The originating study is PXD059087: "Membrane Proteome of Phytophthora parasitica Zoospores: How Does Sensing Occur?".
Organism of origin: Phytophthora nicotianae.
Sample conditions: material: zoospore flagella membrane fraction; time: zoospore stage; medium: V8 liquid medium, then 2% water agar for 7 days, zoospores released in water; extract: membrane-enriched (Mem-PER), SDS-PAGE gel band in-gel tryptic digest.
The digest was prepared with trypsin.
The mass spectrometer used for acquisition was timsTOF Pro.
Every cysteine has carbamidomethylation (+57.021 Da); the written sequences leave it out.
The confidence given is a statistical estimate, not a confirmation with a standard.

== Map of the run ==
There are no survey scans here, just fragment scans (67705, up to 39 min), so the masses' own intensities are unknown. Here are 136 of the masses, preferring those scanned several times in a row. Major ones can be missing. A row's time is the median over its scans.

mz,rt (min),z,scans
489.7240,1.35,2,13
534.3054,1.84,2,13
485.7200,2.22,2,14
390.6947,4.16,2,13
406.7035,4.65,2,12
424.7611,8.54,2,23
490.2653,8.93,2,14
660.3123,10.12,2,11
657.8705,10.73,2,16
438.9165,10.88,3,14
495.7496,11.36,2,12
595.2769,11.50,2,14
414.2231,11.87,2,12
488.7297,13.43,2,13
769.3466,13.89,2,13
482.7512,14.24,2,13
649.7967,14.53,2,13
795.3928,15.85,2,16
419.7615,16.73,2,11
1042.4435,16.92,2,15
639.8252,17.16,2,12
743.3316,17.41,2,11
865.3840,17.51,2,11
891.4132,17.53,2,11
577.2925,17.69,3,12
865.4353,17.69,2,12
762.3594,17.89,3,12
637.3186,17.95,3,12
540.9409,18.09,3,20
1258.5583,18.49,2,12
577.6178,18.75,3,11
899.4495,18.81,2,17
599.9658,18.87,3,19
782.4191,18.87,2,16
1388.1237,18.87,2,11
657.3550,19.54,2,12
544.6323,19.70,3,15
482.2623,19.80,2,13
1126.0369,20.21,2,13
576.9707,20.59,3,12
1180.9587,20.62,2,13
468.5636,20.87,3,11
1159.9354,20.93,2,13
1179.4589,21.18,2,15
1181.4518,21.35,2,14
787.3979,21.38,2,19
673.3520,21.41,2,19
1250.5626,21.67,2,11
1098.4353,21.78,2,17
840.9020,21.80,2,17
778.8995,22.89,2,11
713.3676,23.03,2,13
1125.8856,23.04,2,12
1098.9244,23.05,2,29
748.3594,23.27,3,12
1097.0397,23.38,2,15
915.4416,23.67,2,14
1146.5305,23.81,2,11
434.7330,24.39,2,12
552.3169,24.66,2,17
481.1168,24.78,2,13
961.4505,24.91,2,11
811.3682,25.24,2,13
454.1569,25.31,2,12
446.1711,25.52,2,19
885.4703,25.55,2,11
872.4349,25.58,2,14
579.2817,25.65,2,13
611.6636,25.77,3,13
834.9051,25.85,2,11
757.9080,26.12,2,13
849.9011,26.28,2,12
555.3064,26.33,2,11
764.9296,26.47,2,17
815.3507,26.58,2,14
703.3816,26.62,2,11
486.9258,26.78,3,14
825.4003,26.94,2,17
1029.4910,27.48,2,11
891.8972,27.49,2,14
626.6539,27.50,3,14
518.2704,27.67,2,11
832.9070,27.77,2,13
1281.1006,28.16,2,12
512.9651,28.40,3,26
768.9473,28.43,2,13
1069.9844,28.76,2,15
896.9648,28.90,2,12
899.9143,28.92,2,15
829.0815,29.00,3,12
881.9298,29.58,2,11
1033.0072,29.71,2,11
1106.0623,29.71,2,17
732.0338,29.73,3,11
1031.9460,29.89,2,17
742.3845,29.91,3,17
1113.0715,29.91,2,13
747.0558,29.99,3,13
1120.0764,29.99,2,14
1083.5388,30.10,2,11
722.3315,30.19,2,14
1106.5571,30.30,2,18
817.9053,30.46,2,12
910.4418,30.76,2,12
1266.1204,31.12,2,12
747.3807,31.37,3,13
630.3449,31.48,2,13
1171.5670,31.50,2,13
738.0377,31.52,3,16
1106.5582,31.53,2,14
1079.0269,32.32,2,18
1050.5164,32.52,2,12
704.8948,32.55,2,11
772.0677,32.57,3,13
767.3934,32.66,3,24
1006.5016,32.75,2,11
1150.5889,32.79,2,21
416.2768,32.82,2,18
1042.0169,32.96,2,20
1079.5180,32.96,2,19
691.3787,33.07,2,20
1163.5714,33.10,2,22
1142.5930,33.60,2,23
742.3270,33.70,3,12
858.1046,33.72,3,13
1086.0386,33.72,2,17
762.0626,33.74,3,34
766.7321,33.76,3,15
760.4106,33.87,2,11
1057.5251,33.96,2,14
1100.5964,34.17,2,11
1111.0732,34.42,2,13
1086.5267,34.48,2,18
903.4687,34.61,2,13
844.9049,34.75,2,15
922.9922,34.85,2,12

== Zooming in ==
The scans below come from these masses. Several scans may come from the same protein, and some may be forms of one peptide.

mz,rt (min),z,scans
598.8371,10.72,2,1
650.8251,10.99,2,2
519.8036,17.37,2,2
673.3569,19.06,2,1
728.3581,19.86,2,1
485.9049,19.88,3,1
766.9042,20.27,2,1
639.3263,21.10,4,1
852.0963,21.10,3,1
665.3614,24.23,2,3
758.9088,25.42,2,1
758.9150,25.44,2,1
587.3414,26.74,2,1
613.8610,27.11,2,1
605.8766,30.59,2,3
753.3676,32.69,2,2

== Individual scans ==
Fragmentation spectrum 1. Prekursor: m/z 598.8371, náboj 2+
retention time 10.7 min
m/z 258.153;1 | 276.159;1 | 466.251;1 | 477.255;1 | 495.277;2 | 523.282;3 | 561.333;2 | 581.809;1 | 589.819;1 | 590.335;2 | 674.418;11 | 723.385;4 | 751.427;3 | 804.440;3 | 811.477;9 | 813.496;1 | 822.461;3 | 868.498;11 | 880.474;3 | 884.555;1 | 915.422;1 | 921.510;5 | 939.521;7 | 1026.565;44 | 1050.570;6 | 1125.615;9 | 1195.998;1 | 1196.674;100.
Proposed peptide: AVSAGHISVVEK (prob. 99%)
Protein: Uncharacterized protein (L915_06500, W2H4E2)
Peak labels: parent = 1196.67 | y(10) = 1026.57 | y(8) = 868.50 | y(6) = 674.42 | y(11) = 1125.62 | y(7) = 811.48 | y(9) = 939.52 | b(11) = 1050.57 | b(10) = 921.51 | b(8) = 723.39 | b(9) = 822.46 | b(9)-H2O = 804.44 | parent-NH3²⁺ = 590.34 | y(5) = 561.33 | y(2) = 276.16

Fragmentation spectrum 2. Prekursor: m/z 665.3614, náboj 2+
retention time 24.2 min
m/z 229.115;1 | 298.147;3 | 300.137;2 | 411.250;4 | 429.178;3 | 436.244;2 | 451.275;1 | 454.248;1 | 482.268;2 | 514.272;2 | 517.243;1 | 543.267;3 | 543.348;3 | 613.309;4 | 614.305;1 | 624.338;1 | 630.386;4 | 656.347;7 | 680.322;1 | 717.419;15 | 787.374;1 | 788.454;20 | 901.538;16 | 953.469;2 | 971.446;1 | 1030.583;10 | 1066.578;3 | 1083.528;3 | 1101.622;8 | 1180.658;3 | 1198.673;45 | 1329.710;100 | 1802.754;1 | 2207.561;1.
Proposed peptide: MPAELASSPSIVK (prob. 99%)
Protein: Uncharacterized protein (L915_06500, W2H4E2)
Peak labels: parent = 1329.71 | y(12) = 1198.67 | y(8) = 788.45 | y(9) = 901.54 | y(7) = 717.42 | y(10) = 1030.58 | y(11) = 1101.62 | parent-H2O²⁺ = 656.35 | b(6) = 613.31 | y(6) = 630.39 | b(4) = 429.18 | y(12)-H2O = 1180.66 | y(5) = 543.35 | b(3) = 300.14 | b(8) = 787.37 | b(10) = 971.45 | y(9)²⁺ = 451.28

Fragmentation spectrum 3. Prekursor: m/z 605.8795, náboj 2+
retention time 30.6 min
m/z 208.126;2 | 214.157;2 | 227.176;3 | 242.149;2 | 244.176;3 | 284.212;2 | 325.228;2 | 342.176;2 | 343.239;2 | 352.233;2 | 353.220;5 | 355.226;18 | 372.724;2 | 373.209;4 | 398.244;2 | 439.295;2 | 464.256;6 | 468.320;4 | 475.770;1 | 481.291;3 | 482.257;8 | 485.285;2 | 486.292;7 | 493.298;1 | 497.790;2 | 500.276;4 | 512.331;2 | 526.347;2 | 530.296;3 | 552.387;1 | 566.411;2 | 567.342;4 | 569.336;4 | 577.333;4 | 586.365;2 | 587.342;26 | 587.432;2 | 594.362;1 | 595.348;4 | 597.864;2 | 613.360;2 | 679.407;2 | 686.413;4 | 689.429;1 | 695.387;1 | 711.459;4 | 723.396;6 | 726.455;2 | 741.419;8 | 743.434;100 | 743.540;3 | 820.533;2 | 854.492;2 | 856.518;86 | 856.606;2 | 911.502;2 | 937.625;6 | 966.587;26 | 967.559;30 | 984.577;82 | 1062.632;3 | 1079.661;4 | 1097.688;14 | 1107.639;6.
Proposed peptide: LIQLGVTIEPK (prob. 99%)
Protein: Uncharacterized protein (L915_06500, W2H4E2)
Peak labels: y(7) = 743.43 | y(8) = 856.52 | y(9) = 984.58 | y(9)-NH3 = 967.56 | y(5) = 587.34 | y(4) = 486.29 | y(5)-H2O = 569.34 | y(6) = 686.41 | y(3) = 373.21 | b(4) = 468.32 | y(10)-H2O = 1079.66 | b(2) = 227.18 | IQ internal = 242.15 | b(8)-H2O = 820.53 | QLGV internal = 398.24 | IQ-CO internal = 214.16

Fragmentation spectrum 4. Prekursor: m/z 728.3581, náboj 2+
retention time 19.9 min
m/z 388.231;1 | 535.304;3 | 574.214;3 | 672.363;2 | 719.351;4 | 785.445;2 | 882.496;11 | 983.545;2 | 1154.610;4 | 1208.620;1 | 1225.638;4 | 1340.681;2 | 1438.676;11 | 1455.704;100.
Proposed peptide: DDAGNTPLHFAAAR (prob. 99%)
Protein: Uncharacterized protein (L915_06500, W2H4E2)
Peak labels: parent = 1455.70 | y(8) = 882.50 | y(12) = 1225.64 | y(11) = 1154.61 | parent-H2O²⁺ = 719.35 | b(6) = 574.21 | y(5) = 535.30 | y(9) = 983.55 | y(6) = 672.36 | y(13) = 1340.68 | y(7) = 785.45 | y(12)-NH3 = 1208.62 | y(4) = 388.23

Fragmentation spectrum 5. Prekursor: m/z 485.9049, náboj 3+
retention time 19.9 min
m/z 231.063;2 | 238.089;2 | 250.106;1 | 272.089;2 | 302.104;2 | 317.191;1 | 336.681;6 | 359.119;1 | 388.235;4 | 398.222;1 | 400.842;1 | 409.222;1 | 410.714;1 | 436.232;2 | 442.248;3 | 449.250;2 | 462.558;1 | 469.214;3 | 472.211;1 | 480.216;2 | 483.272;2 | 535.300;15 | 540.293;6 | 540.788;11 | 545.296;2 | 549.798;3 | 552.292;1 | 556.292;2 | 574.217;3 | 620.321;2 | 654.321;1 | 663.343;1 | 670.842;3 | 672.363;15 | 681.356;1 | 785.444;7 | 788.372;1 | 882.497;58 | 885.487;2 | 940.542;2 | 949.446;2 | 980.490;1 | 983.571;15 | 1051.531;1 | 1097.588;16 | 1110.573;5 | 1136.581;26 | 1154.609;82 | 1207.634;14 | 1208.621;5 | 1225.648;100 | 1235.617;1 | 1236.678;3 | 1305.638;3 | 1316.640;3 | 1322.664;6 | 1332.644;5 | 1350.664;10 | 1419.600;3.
Same neutral mass as scan 4, in a different charge state and at about the same time. The peaks in common include that scan's b(6), y(4), y(5), y(6), y(7), y(8), y(11) and y(12).
Proposed peptide: DDAGNTPLHFAAAR (prob. 99%)
Protein: Uncharacterized protein (L915_06500, W2H4E2)
Peak labels: y(12) = 1225.65 | y(11) = 1154.61 | y(8) = 882.50 | y(11)-H2O = 1136.58 | y(10) = 1097.59 | y(5) = 535.30 | y(6) = 672.36 | y(12)-H2O = 1207.63 | y(10)-NH3²⁺ = 540.79 | y(7) = 785.44 | y(13)-H2O = 1322.66 | y(10)-H2O²⁺ = 540.29 | y(6)²⁺ = 336.68 | y(12)-NH3 = 1208.62 | y(4) = 388.24 | y(13)²⁺ = 670.84 | b(6) = 574.22 | b(2) = 231.06 | TPLH internal = 449.25 | y(9)-H2O²⁺ = 483.27 | b(3) = 302.10 | y(3) = 317.19 | LHF internal = 398.22 | b(4) = 359.12 | y(12)³⁺ = 409.22

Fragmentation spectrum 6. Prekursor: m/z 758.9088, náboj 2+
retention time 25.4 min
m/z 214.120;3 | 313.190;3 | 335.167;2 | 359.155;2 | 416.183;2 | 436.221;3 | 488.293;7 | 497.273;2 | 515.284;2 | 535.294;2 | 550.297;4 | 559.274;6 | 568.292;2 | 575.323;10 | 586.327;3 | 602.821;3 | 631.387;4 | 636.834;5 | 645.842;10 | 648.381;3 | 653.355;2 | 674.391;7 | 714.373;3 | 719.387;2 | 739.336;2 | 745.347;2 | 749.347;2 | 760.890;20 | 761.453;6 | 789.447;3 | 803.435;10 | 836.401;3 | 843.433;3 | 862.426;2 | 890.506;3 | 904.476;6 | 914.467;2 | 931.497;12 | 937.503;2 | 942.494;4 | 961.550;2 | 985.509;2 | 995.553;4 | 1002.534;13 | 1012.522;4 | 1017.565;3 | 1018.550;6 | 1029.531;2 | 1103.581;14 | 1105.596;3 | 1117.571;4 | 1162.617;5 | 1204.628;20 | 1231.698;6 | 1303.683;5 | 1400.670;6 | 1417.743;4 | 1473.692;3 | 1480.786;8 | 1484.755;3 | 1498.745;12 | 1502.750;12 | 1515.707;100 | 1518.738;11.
Proposed peptide: VNVTTAQEVSPLMK (prob. 99%)
Protein: Uncharacterized protein (L915_06500, W2H4E2)
Peak labels: y(11) = 1204.63 | y(10) = 1103.58 | y(9) = 1002.53 | y(8) = 931.50 | y(5) = 575.32 | y(7) = 803.44 | y(4) = 488.29 | y(6) = 674.39 | y(12) = 1303.68 | b(9) = 942.49 | y(13) = 1417.74 | b(2) = 214.12 | b(3) = 313.19 | b(7) = 714.37 | y(11)²⁺ = 602.82 | b(8) = 843.43 | b(6) = 586.33 | y(8)-NH3 = 914.47 | b(5) = 515.28 | b(5)-H2O = 497.27 | b(10) = 1029.53 | y(9)-NH3 = 985.51

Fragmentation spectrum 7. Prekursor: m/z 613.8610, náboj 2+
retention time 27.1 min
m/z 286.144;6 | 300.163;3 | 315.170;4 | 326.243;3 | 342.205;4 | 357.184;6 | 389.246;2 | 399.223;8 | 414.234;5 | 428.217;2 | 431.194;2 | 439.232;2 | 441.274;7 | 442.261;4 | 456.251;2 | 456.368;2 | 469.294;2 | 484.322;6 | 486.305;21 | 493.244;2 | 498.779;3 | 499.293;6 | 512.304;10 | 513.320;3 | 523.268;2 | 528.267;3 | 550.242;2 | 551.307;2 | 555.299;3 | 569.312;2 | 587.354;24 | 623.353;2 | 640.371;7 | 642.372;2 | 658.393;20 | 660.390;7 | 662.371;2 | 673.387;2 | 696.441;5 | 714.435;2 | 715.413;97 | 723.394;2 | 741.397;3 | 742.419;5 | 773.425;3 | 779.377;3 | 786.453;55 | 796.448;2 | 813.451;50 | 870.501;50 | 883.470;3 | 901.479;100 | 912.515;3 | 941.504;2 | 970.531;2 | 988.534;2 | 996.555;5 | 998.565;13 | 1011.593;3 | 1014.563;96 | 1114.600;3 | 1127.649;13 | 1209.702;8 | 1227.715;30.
Proposed peptide: VLLDAGATPTLR (prob. 99%)
Protein: Uncharacterized protein (L915_06500, W2H4E2)
Peak labels: y(9) = 901.48 | y(7) = 715.41 | y(10) = 1014.56 | y(8) = 786.45 | y(5) = 587.35 | y(4) = 486.31 | y(6) = 658.39 | y(11) = 1127.65 | b(5) = 512.30 | b(4) = 441.27 | b(7) = 640.37 | y(10)-H2O = 996.56 | LLD internal = 342.21 | b(3) = 326.24 | y(9)-H2O = 883.47 | y(10)-H2O²⁺ = 498.78

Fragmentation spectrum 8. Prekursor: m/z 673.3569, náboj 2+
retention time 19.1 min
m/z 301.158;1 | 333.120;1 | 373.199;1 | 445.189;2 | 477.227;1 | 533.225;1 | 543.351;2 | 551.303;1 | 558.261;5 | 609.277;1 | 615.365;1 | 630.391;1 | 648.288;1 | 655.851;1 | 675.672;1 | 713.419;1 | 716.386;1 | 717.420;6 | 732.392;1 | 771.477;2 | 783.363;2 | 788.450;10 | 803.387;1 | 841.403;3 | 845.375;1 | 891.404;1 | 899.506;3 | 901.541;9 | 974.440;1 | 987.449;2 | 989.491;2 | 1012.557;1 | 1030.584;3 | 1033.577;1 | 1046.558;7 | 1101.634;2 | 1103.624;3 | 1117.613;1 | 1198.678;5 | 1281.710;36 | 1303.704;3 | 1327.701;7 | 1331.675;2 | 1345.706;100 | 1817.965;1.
Against scan 2, this peptide measures about 15.99 Da heavier. Shared peaks include scan 2's y(5), y(6), y(7), y(8), y(9), y(10), y(11) and y(12). Shifted by that mass: that scan's b(10) to 987.45.
Proposed peptide: M(ox)PAELASSPSIVK (prob. 99%)
Protein: Uncharacterized protein (L915_06500, W2H4E2)
Peak labels: parent = 1345.71 | y(8) = 788.45 | y(9) = 901.54 | y(7) = 717.42 | b(5) = 558.26 | y(12) = 1198.68 | y(10) = 1030.58 | b(10) = 987.45 | y(11) = 1101.63 | y(5) = 543.35 | y(10)-H2O = 1012.56 | y(6) = 630.39

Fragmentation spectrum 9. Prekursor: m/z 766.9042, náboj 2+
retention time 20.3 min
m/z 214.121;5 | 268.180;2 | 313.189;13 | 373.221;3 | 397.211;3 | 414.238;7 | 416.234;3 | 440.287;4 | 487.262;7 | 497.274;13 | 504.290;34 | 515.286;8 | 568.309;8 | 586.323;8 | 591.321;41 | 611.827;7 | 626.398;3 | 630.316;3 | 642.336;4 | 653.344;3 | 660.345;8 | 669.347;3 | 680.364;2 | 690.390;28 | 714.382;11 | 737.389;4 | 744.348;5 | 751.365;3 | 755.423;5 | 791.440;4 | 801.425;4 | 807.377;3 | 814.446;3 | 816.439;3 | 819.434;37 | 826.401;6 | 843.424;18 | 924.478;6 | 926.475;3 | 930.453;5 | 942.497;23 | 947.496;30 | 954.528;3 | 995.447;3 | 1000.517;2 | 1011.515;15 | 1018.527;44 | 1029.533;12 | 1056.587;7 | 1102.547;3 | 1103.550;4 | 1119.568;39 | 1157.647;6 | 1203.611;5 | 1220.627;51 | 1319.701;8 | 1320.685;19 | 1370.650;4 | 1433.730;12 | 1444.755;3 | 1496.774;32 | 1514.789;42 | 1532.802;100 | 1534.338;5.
Compared with scan 6, this peptide measures about 15.99 Da heavier. Recurring here: that scan's b(2), b(3), b(5), b(6), b(7), b(8), b(9) and b(10). Moved by the same mass: scan 6's y(4) to 504.29, y(5) to 591.32, y(6) to 690.39, y(7) to 819.43, y(8) to 947.50.
Proposed peptide: VNVTTAQEVSPLM(ox)K (prob. 99%)
Protein: Uncharacterized protein (L915_06500, W2H4E2)
Peak labels: parent = 1532.80 | y(11) = 1220.63 | y(9) = 1018.53 | y(5) = 591.32 | y(10) = 1119.57 | y(7) = 819.43 | y(4) = 504.29 | y(8) = 947.50 | y(6) = 690.39 | b(9) = 942.50 | b(8) = 843.42 | b(10)-H2O = 1011.52 | b(3) = 313.19 | b(5)-H2O = 497.27 | b(10) = 1029.53 | y(13) = 1433.73 | b(7) = 714.38 | b(6)-H2O = 568.31 | y(12) = 1319.70 | b(6) = 586.32 | b(5) = 515.29 | y(12)²⁺ = 660.35 | y(4)-NH3 = 487.26 | b(4) = 414.24 | b(8)-NH3 = 826.40 | b(9)-H2O = 924.48 | b(2) = 214.12 | y(11)-NH3 = 1203.61 | y(8)-NH3 = 930.45 | y(4)-CH4SO = 440.29 | y(7)-H2O = 801.43 | y(9)-CH4SO = 954.53 | b(4)-NH3 = 397.21 | y(10)-NH3 = 1102.55 | y(9)-H2O = 1000.52

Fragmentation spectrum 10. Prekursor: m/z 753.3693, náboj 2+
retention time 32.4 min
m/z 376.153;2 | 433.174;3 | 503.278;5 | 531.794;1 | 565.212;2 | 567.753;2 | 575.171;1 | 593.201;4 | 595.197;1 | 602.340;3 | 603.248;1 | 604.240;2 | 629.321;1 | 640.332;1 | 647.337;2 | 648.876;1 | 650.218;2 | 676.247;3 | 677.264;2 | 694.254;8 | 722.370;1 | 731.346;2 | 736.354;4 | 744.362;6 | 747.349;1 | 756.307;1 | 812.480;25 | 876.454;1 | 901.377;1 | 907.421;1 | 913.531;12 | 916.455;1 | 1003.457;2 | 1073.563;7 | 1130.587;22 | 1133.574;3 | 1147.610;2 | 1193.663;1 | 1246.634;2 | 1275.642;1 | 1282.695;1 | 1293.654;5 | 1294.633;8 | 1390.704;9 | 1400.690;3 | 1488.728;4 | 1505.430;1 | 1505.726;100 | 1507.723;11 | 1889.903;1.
Proposed peptide: DPYGCTPLVWAAR (prob. 99%)
Protein: Uncharacterized protein (L915_06500, W2H4E2)
Peak labels: parent = 1505.73 | y(7) = 812.48 | y(10) = 1130.59 | y(8) = 913.53 | y(12) = 1390.70 | b(6) = 694.25 | y(9) = 1073.56 | parent-H2O²⁺ = 744.36 | y(4) = 503.28 | y(11) = 1293.65 | b(5) = 593.20 | b(4) = 433.17 | b(6)-H2O = 676.25 | y(5) = 602.34 | b(9) = 1003.46 | y(11)²⁺ = 647.34 | b(3) = 376.15 | a(5) = 565.21 | y(11)-H2O = 1275.64

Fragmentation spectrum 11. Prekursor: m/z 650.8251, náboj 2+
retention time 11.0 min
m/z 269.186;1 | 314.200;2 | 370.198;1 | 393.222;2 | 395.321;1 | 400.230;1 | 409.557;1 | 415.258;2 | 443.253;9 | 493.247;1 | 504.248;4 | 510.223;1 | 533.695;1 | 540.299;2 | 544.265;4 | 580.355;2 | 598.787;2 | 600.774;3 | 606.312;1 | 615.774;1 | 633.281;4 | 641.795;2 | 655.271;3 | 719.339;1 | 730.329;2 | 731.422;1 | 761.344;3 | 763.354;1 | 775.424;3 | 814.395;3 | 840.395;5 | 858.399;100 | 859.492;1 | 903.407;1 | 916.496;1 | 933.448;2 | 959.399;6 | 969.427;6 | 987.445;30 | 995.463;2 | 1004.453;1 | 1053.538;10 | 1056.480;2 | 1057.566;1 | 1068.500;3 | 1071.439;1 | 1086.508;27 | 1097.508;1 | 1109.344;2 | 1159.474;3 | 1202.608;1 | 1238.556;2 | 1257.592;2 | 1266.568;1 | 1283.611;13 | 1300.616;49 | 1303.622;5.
Proposed peptide: TLVEPQENADGK (prob. 99%)
Protein: Uncharacterized protein (L915_06500, W2H4E2)
Peak labels: y(8) = 858.40 | y(9) = 987.45 | y(10) = 1086.51 | b(4) = 443.25 | y(9)-H2O = 969.43 | y(8)-H2O = 840.40 | y(6) = 633.28 | y(5) = 504.25 | y(10)-H2O = 1068.50 | y(7) = 761.34 | PQENAD internal = 655.27 | a(4) = 415.26 | b(5) = 540.30 | b(10) = 1097.51

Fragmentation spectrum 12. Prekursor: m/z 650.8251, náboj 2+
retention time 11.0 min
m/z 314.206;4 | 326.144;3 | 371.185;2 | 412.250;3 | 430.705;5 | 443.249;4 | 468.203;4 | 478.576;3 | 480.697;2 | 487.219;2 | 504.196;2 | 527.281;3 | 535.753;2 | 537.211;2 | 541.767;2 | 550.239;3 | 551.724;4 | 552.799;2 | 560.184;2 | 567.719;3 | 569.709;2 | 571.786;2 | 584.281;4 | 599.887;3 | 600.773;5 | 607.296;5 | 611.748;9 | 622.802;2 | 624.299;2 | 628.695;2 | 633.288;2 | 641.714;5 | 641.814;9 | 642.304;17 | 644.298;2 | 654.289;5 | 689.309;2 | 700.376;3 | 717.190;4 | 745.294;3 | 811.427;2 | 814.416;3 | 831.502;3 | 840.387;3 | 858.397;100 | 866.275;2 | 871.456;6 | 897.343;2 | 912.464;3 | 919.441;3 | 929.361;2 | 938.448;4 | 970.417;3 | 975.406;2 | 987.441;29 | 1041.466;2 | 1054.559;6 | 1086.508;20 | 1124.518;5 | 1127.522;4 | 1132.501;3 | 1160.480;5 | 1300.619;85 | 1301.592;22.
The same precursor as scan 11 and at about the same time. The peaks in common include that scan's b(4), y(6), y(8), y(9) and y(10).
Proposed peptide: TLVEPQENADGK (prob. 90%)
Protein: Uncharacterized protein (L915_06500, W2H4E2)
Peak labels: y(8) = 858.40 | y(9) = 987.44 | y(10) = 1086.51 | parent-NH3²⁺ = 642.30 | parent-H2O²⁺ = 641.81 | b(3) = 314.21 | b(4) = 443.25 | y(9)-NH3 = 970.42 | y(8)-H2O = 840.39 | y(5)-NH3 = 487.22 | y(6) = 633.29

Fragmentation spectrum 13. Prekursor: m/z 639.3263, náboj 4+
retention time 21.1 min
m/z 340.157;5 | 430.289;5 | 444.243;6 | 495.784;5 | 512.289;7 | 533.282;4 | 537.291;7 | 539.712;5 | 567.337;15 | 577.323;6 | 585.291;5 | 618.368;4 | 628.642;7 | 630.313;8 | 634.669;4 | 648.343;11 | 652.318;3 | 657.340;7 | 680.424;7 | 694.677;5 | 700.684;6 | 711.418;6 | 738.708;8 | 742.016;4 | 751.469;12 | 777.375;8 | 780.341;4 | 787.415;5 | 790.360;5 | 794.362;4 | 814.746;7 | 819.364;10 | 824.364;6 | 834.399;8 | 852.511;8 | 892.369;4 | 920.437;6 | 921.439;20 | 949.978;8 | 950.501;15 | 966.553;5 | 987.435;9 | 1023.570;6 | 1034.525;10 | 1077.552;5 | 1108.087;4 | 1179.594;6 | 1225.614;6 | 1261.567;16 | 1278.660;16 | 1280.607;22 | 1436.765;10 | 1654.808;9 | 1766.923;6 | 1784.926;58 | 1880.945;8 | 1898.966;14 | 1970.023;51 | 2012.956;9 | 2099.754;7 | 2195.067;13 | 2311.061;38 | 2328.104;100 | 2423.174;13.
Proposed peptide: LLDNEANPNHANVEGNTALHLAAR (prob. 99%)
Protein: Uncharacterized protein (L915_06500, W2H4E2)
Peak labels: y(22) = 2328.10 | y(17) = 1784.93 | y(19) = 1970.02 | y(22)-NH3 = 2311.06 | y(5) = 567.34 | y(18) = 1898.97 | y(23)-H2O = 2423.17 | y(21)-H2O = 2195.07 | y(7) = 751.47 | y(14) = 1436.77 | y(8) = 852.51 | y(18)²⁺ = 949.98 | y(18)-H2O = 1880.95 | y(6) = 680.42 | y(10)²⁺ = 512.29 | y(19)³⁺ = 657.34 | y(10) = 1023.57 | y(17)-H2O = 1766.92 | y(9) = 966.55 | y(15)²⁺ = 787.42 | b(5) = 585.29

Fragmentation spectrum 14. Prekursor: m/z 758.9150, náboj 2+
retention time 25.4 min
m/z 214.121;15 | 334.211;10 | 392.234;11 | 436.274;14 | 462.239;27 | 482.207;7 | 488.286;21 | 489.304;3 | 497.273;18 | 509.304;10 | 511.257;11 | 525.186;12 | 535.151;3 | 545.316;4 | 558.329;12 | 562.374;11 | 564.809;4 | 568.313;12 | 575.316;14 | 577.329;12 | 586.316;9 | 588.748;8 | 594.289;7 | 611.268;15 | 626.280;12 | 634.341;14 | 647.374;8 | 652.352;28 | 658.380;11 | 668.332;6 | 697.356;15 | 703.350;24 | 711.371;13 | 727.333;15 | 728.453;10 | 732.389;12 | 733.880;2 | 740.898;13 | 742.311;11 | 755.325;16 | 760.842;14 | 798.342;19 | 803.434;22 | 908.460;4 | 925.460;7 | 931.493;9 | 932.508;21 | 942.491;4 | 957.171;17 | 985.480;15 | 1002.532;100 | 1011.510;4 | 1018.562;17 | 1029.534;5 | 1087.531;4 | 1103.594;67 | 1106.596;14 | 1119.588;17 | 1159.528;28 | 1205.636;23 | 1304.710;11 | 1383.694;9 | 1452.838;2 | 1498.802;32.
Same precursor as scan 6 and at about the same time. Recurring here: scan 6's b(9), b(10), y(4), y(5), y(7), y(8), y(9) and y(10).
Proposed peptide: VNVTTAQEVSPLMK (prob. 99%)
Protein: Uncharacterized protein (L915_06500, W2H4E2)
Peak labels: y(9) = 1002.53 | y(10) = 1103.59 | y(12)²⁺ = 652.35 | y(7) = 803.43 | y(4) = 488.29 | b(5)-H2O = 497.27 | b(7)-NH3 = 697.36 | b(2) = 214.12 | y(5) = 575.32 | a(6) = 558.33 | b(6)-H2O = 568.31 | y(8) = 931.49 | b(6) = 586.32 | b(9)-NH3 = 925.46 | b(10) = 1029.53 | b(9) = 942.49 | b(10)-H2O = 1011.51

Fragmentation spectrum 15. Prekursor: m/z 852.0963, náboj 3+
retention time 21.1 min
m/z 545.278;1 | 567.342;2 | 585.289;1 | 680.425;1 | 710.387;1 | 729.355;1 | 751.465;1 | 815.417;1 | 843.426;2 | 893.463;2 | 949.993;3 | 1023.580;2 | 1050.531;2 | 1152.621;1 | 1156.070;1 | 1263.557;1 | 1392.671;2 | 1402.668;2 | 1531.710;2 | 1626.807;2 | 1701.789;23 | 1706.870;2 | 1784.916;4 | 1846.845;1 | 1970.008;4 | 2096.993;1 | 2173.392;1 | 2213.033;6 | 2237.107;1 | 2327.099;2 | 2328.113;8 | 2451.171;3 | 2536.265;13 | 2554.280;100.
The same neutral mass as scan 13, in a different charge state and at about the same time. The peaks in common include scan 13's y(5), y(6), y(7), y(10), y(17), y(18)²⁺, y(19) and y(22).
Proposed peptide: LLDNEANPNHANVEGNTALHLAAR (prob. 90%)
Protein: Uncharacterized protein (L915_06500, W2H4E2)
Peak labels: parent = 2554.28 | y(22) = 2328.11 | y(17) = 1784.92 | y(19) = 1970.01 | y(18)²⁺ = 949.99 | b(14) = 1531.71 | y(10) = 1023.58 | b(13) = 1402.67 | y(5) = 567.34 | y(7) = 751.47 | y(11) = 1152.62 | y(14)-NH3²⁺ = 710.39 | y(6) = 680.43 | y(22)-NH3²⁺ = 1156.07 | b(5) = 585.29

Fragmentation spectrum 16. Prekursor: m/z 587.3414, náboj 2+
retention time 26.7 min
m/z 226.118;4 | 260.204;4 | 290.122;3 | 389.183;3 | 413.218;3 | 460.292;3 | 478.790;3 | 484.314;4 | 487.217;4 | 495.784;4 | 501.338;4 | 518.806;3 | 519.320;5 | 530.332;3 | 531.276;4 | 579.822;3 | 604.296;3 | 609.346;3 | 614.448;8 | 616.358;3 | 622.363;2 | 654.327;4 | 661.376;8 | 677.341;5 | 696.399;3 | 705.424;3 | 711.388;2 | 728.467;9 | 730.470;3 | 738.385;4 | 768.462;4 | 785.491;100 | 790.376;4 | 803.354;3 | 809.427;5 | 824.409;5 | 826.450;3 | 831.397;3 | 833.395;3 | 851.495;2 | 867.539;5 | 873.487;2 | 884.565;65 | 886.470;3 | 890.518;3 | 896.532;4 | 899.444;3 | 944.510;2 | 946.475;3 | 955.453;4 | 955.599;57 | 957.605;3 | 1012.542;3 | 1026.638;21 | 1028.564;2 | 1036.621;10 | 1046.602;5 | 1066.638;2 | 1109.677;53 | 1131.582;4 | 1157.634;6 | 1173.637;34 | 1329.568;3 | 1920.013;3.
Proposed peptide: M(ox)AAVGNLQLLK (prob. 99%)
Protein: Uncharacterized protein (L915_06500, W2H4E2)
Peak labels: y(7) = 785.49 | y(8) = 884.57 | y(9) = 955.60 | y(10) = 1026.64 | y(6) = 728.47 | y(8)-NH3 = 867.54 | y(7)-NH3 = 768.46 | y(4) = 501.34 | b(3)-CH4SO = 226.12 | y(4)-NH3 = 484.31 | b(4) = 389.18 | b(3) = 290.12 | GNLQ internal = 413.22

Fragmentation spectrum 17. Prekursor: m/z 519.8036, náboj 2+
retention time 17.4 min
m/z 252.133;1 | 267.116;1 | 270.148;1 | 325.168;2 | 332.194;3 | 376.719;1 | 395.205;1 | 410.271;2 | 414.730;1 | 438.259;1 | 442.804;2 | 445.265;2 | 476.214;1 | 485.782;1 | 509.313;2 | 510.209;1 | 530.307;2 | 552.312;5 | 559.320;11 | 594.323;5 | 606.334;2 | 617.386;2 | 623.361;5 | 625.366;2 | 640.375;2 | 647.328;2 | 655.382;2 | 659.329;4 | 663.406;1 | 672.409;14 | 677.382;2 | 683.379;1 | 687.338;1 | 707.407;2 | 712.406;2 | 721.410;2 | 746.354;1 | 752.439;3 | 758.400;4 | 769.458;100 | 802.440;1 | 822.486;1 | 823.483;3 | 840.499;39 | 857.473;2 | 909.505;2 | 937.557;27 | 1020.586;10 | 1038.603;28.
Proposed peptide: TPAPLNLNAK (prob. 99%)
Protein: Uncharacterized protein (L915_06500, W2H4E2)
Peak labels: y(7) = 769.46 | y(8) = 840.50 | parent = 1038.60 | y(9) = 937.56 | y(6) = 672.41 | y(5) = 559.32 | PLNLN internal = 552.31 | b(6) = 594.32 | y(7)-NH3 = 752.44 | y(3) = 332.19 | y(8)-NH3 = 823.48 | b(7) = 707.41 | y(6)-NH3 = 655.38 | b(3) = 270.15 | y(7)-NH3²⁺ = 376.72 | b(3)-H2O = 252.13

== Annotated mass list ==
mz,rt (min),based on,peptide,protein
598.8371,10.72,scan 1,AVSAGHISVVEK,Uncharacterized protein (W2H4E2)
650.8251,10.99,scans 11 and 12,TLVEPQENADGK,Uncharacterized protein (W2H4E2)
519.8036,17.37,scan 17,TPAPLNLNAK,Uncharacterized protein (W2H4E2)
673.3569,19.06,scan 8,M(ox)PAELASSPSIVK,Uncharacterized protein (W2H4E2)
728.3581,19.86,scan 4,DDAGNTPLHFAAAR,Uncharacterized protein (W2H4E2)
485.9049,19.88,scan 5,DDAGNTPLHFAAAR,Uncharacterized protein (W2H4E2)
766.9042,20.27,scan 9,VNVTTAQEVSPLM(ox)K,Uncharacterized protein (W2H4E2)
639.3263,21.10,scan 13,LLDNEANPNHANVEGNTALHLAAR,Uncharacterized protein (W2H4E2)
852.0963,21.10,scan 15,LLDNEANPNHANVEGNTALHLAAR,Uncharacterized protein (W2H4E2)
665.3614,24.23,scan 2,MPAELASSPSIVK,Uncharacterized protein (W2H4E2)
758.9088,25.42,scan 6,VNVTTAQEVSPLMK,Uncharacterized protein (W2H4E2)
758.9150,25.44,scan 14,VNVTTAQEVSPLMK,Uncharacterized protein (W2H4E2)
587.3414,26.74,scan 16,M(ox)AAVGNLQLLK,Uncharacterized protein (W2H4E2)
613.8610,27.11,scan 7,VLLDAGATPTLR,Uncharacterized protein (W2H4E2)
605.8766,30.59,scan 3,LIQLGVTIEPK,Uncharacterized protein (W2H4E2)
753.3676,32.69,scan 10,DPYGCTPLVWAAR,Uncharacterized protein (W2H4E2)

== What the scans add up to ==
- Scans 1, 2, 3, 4, 5, 6, 7, 8, 9, 10, 11, 12, 13, 14, 15, 16 and 17: 11 peptides of Uncharacterized protein (L915_06500, W2H4E2). These scans cover residues 19-64, 107-131, 147-196, 205-216 and 222-234 of its 237 residues.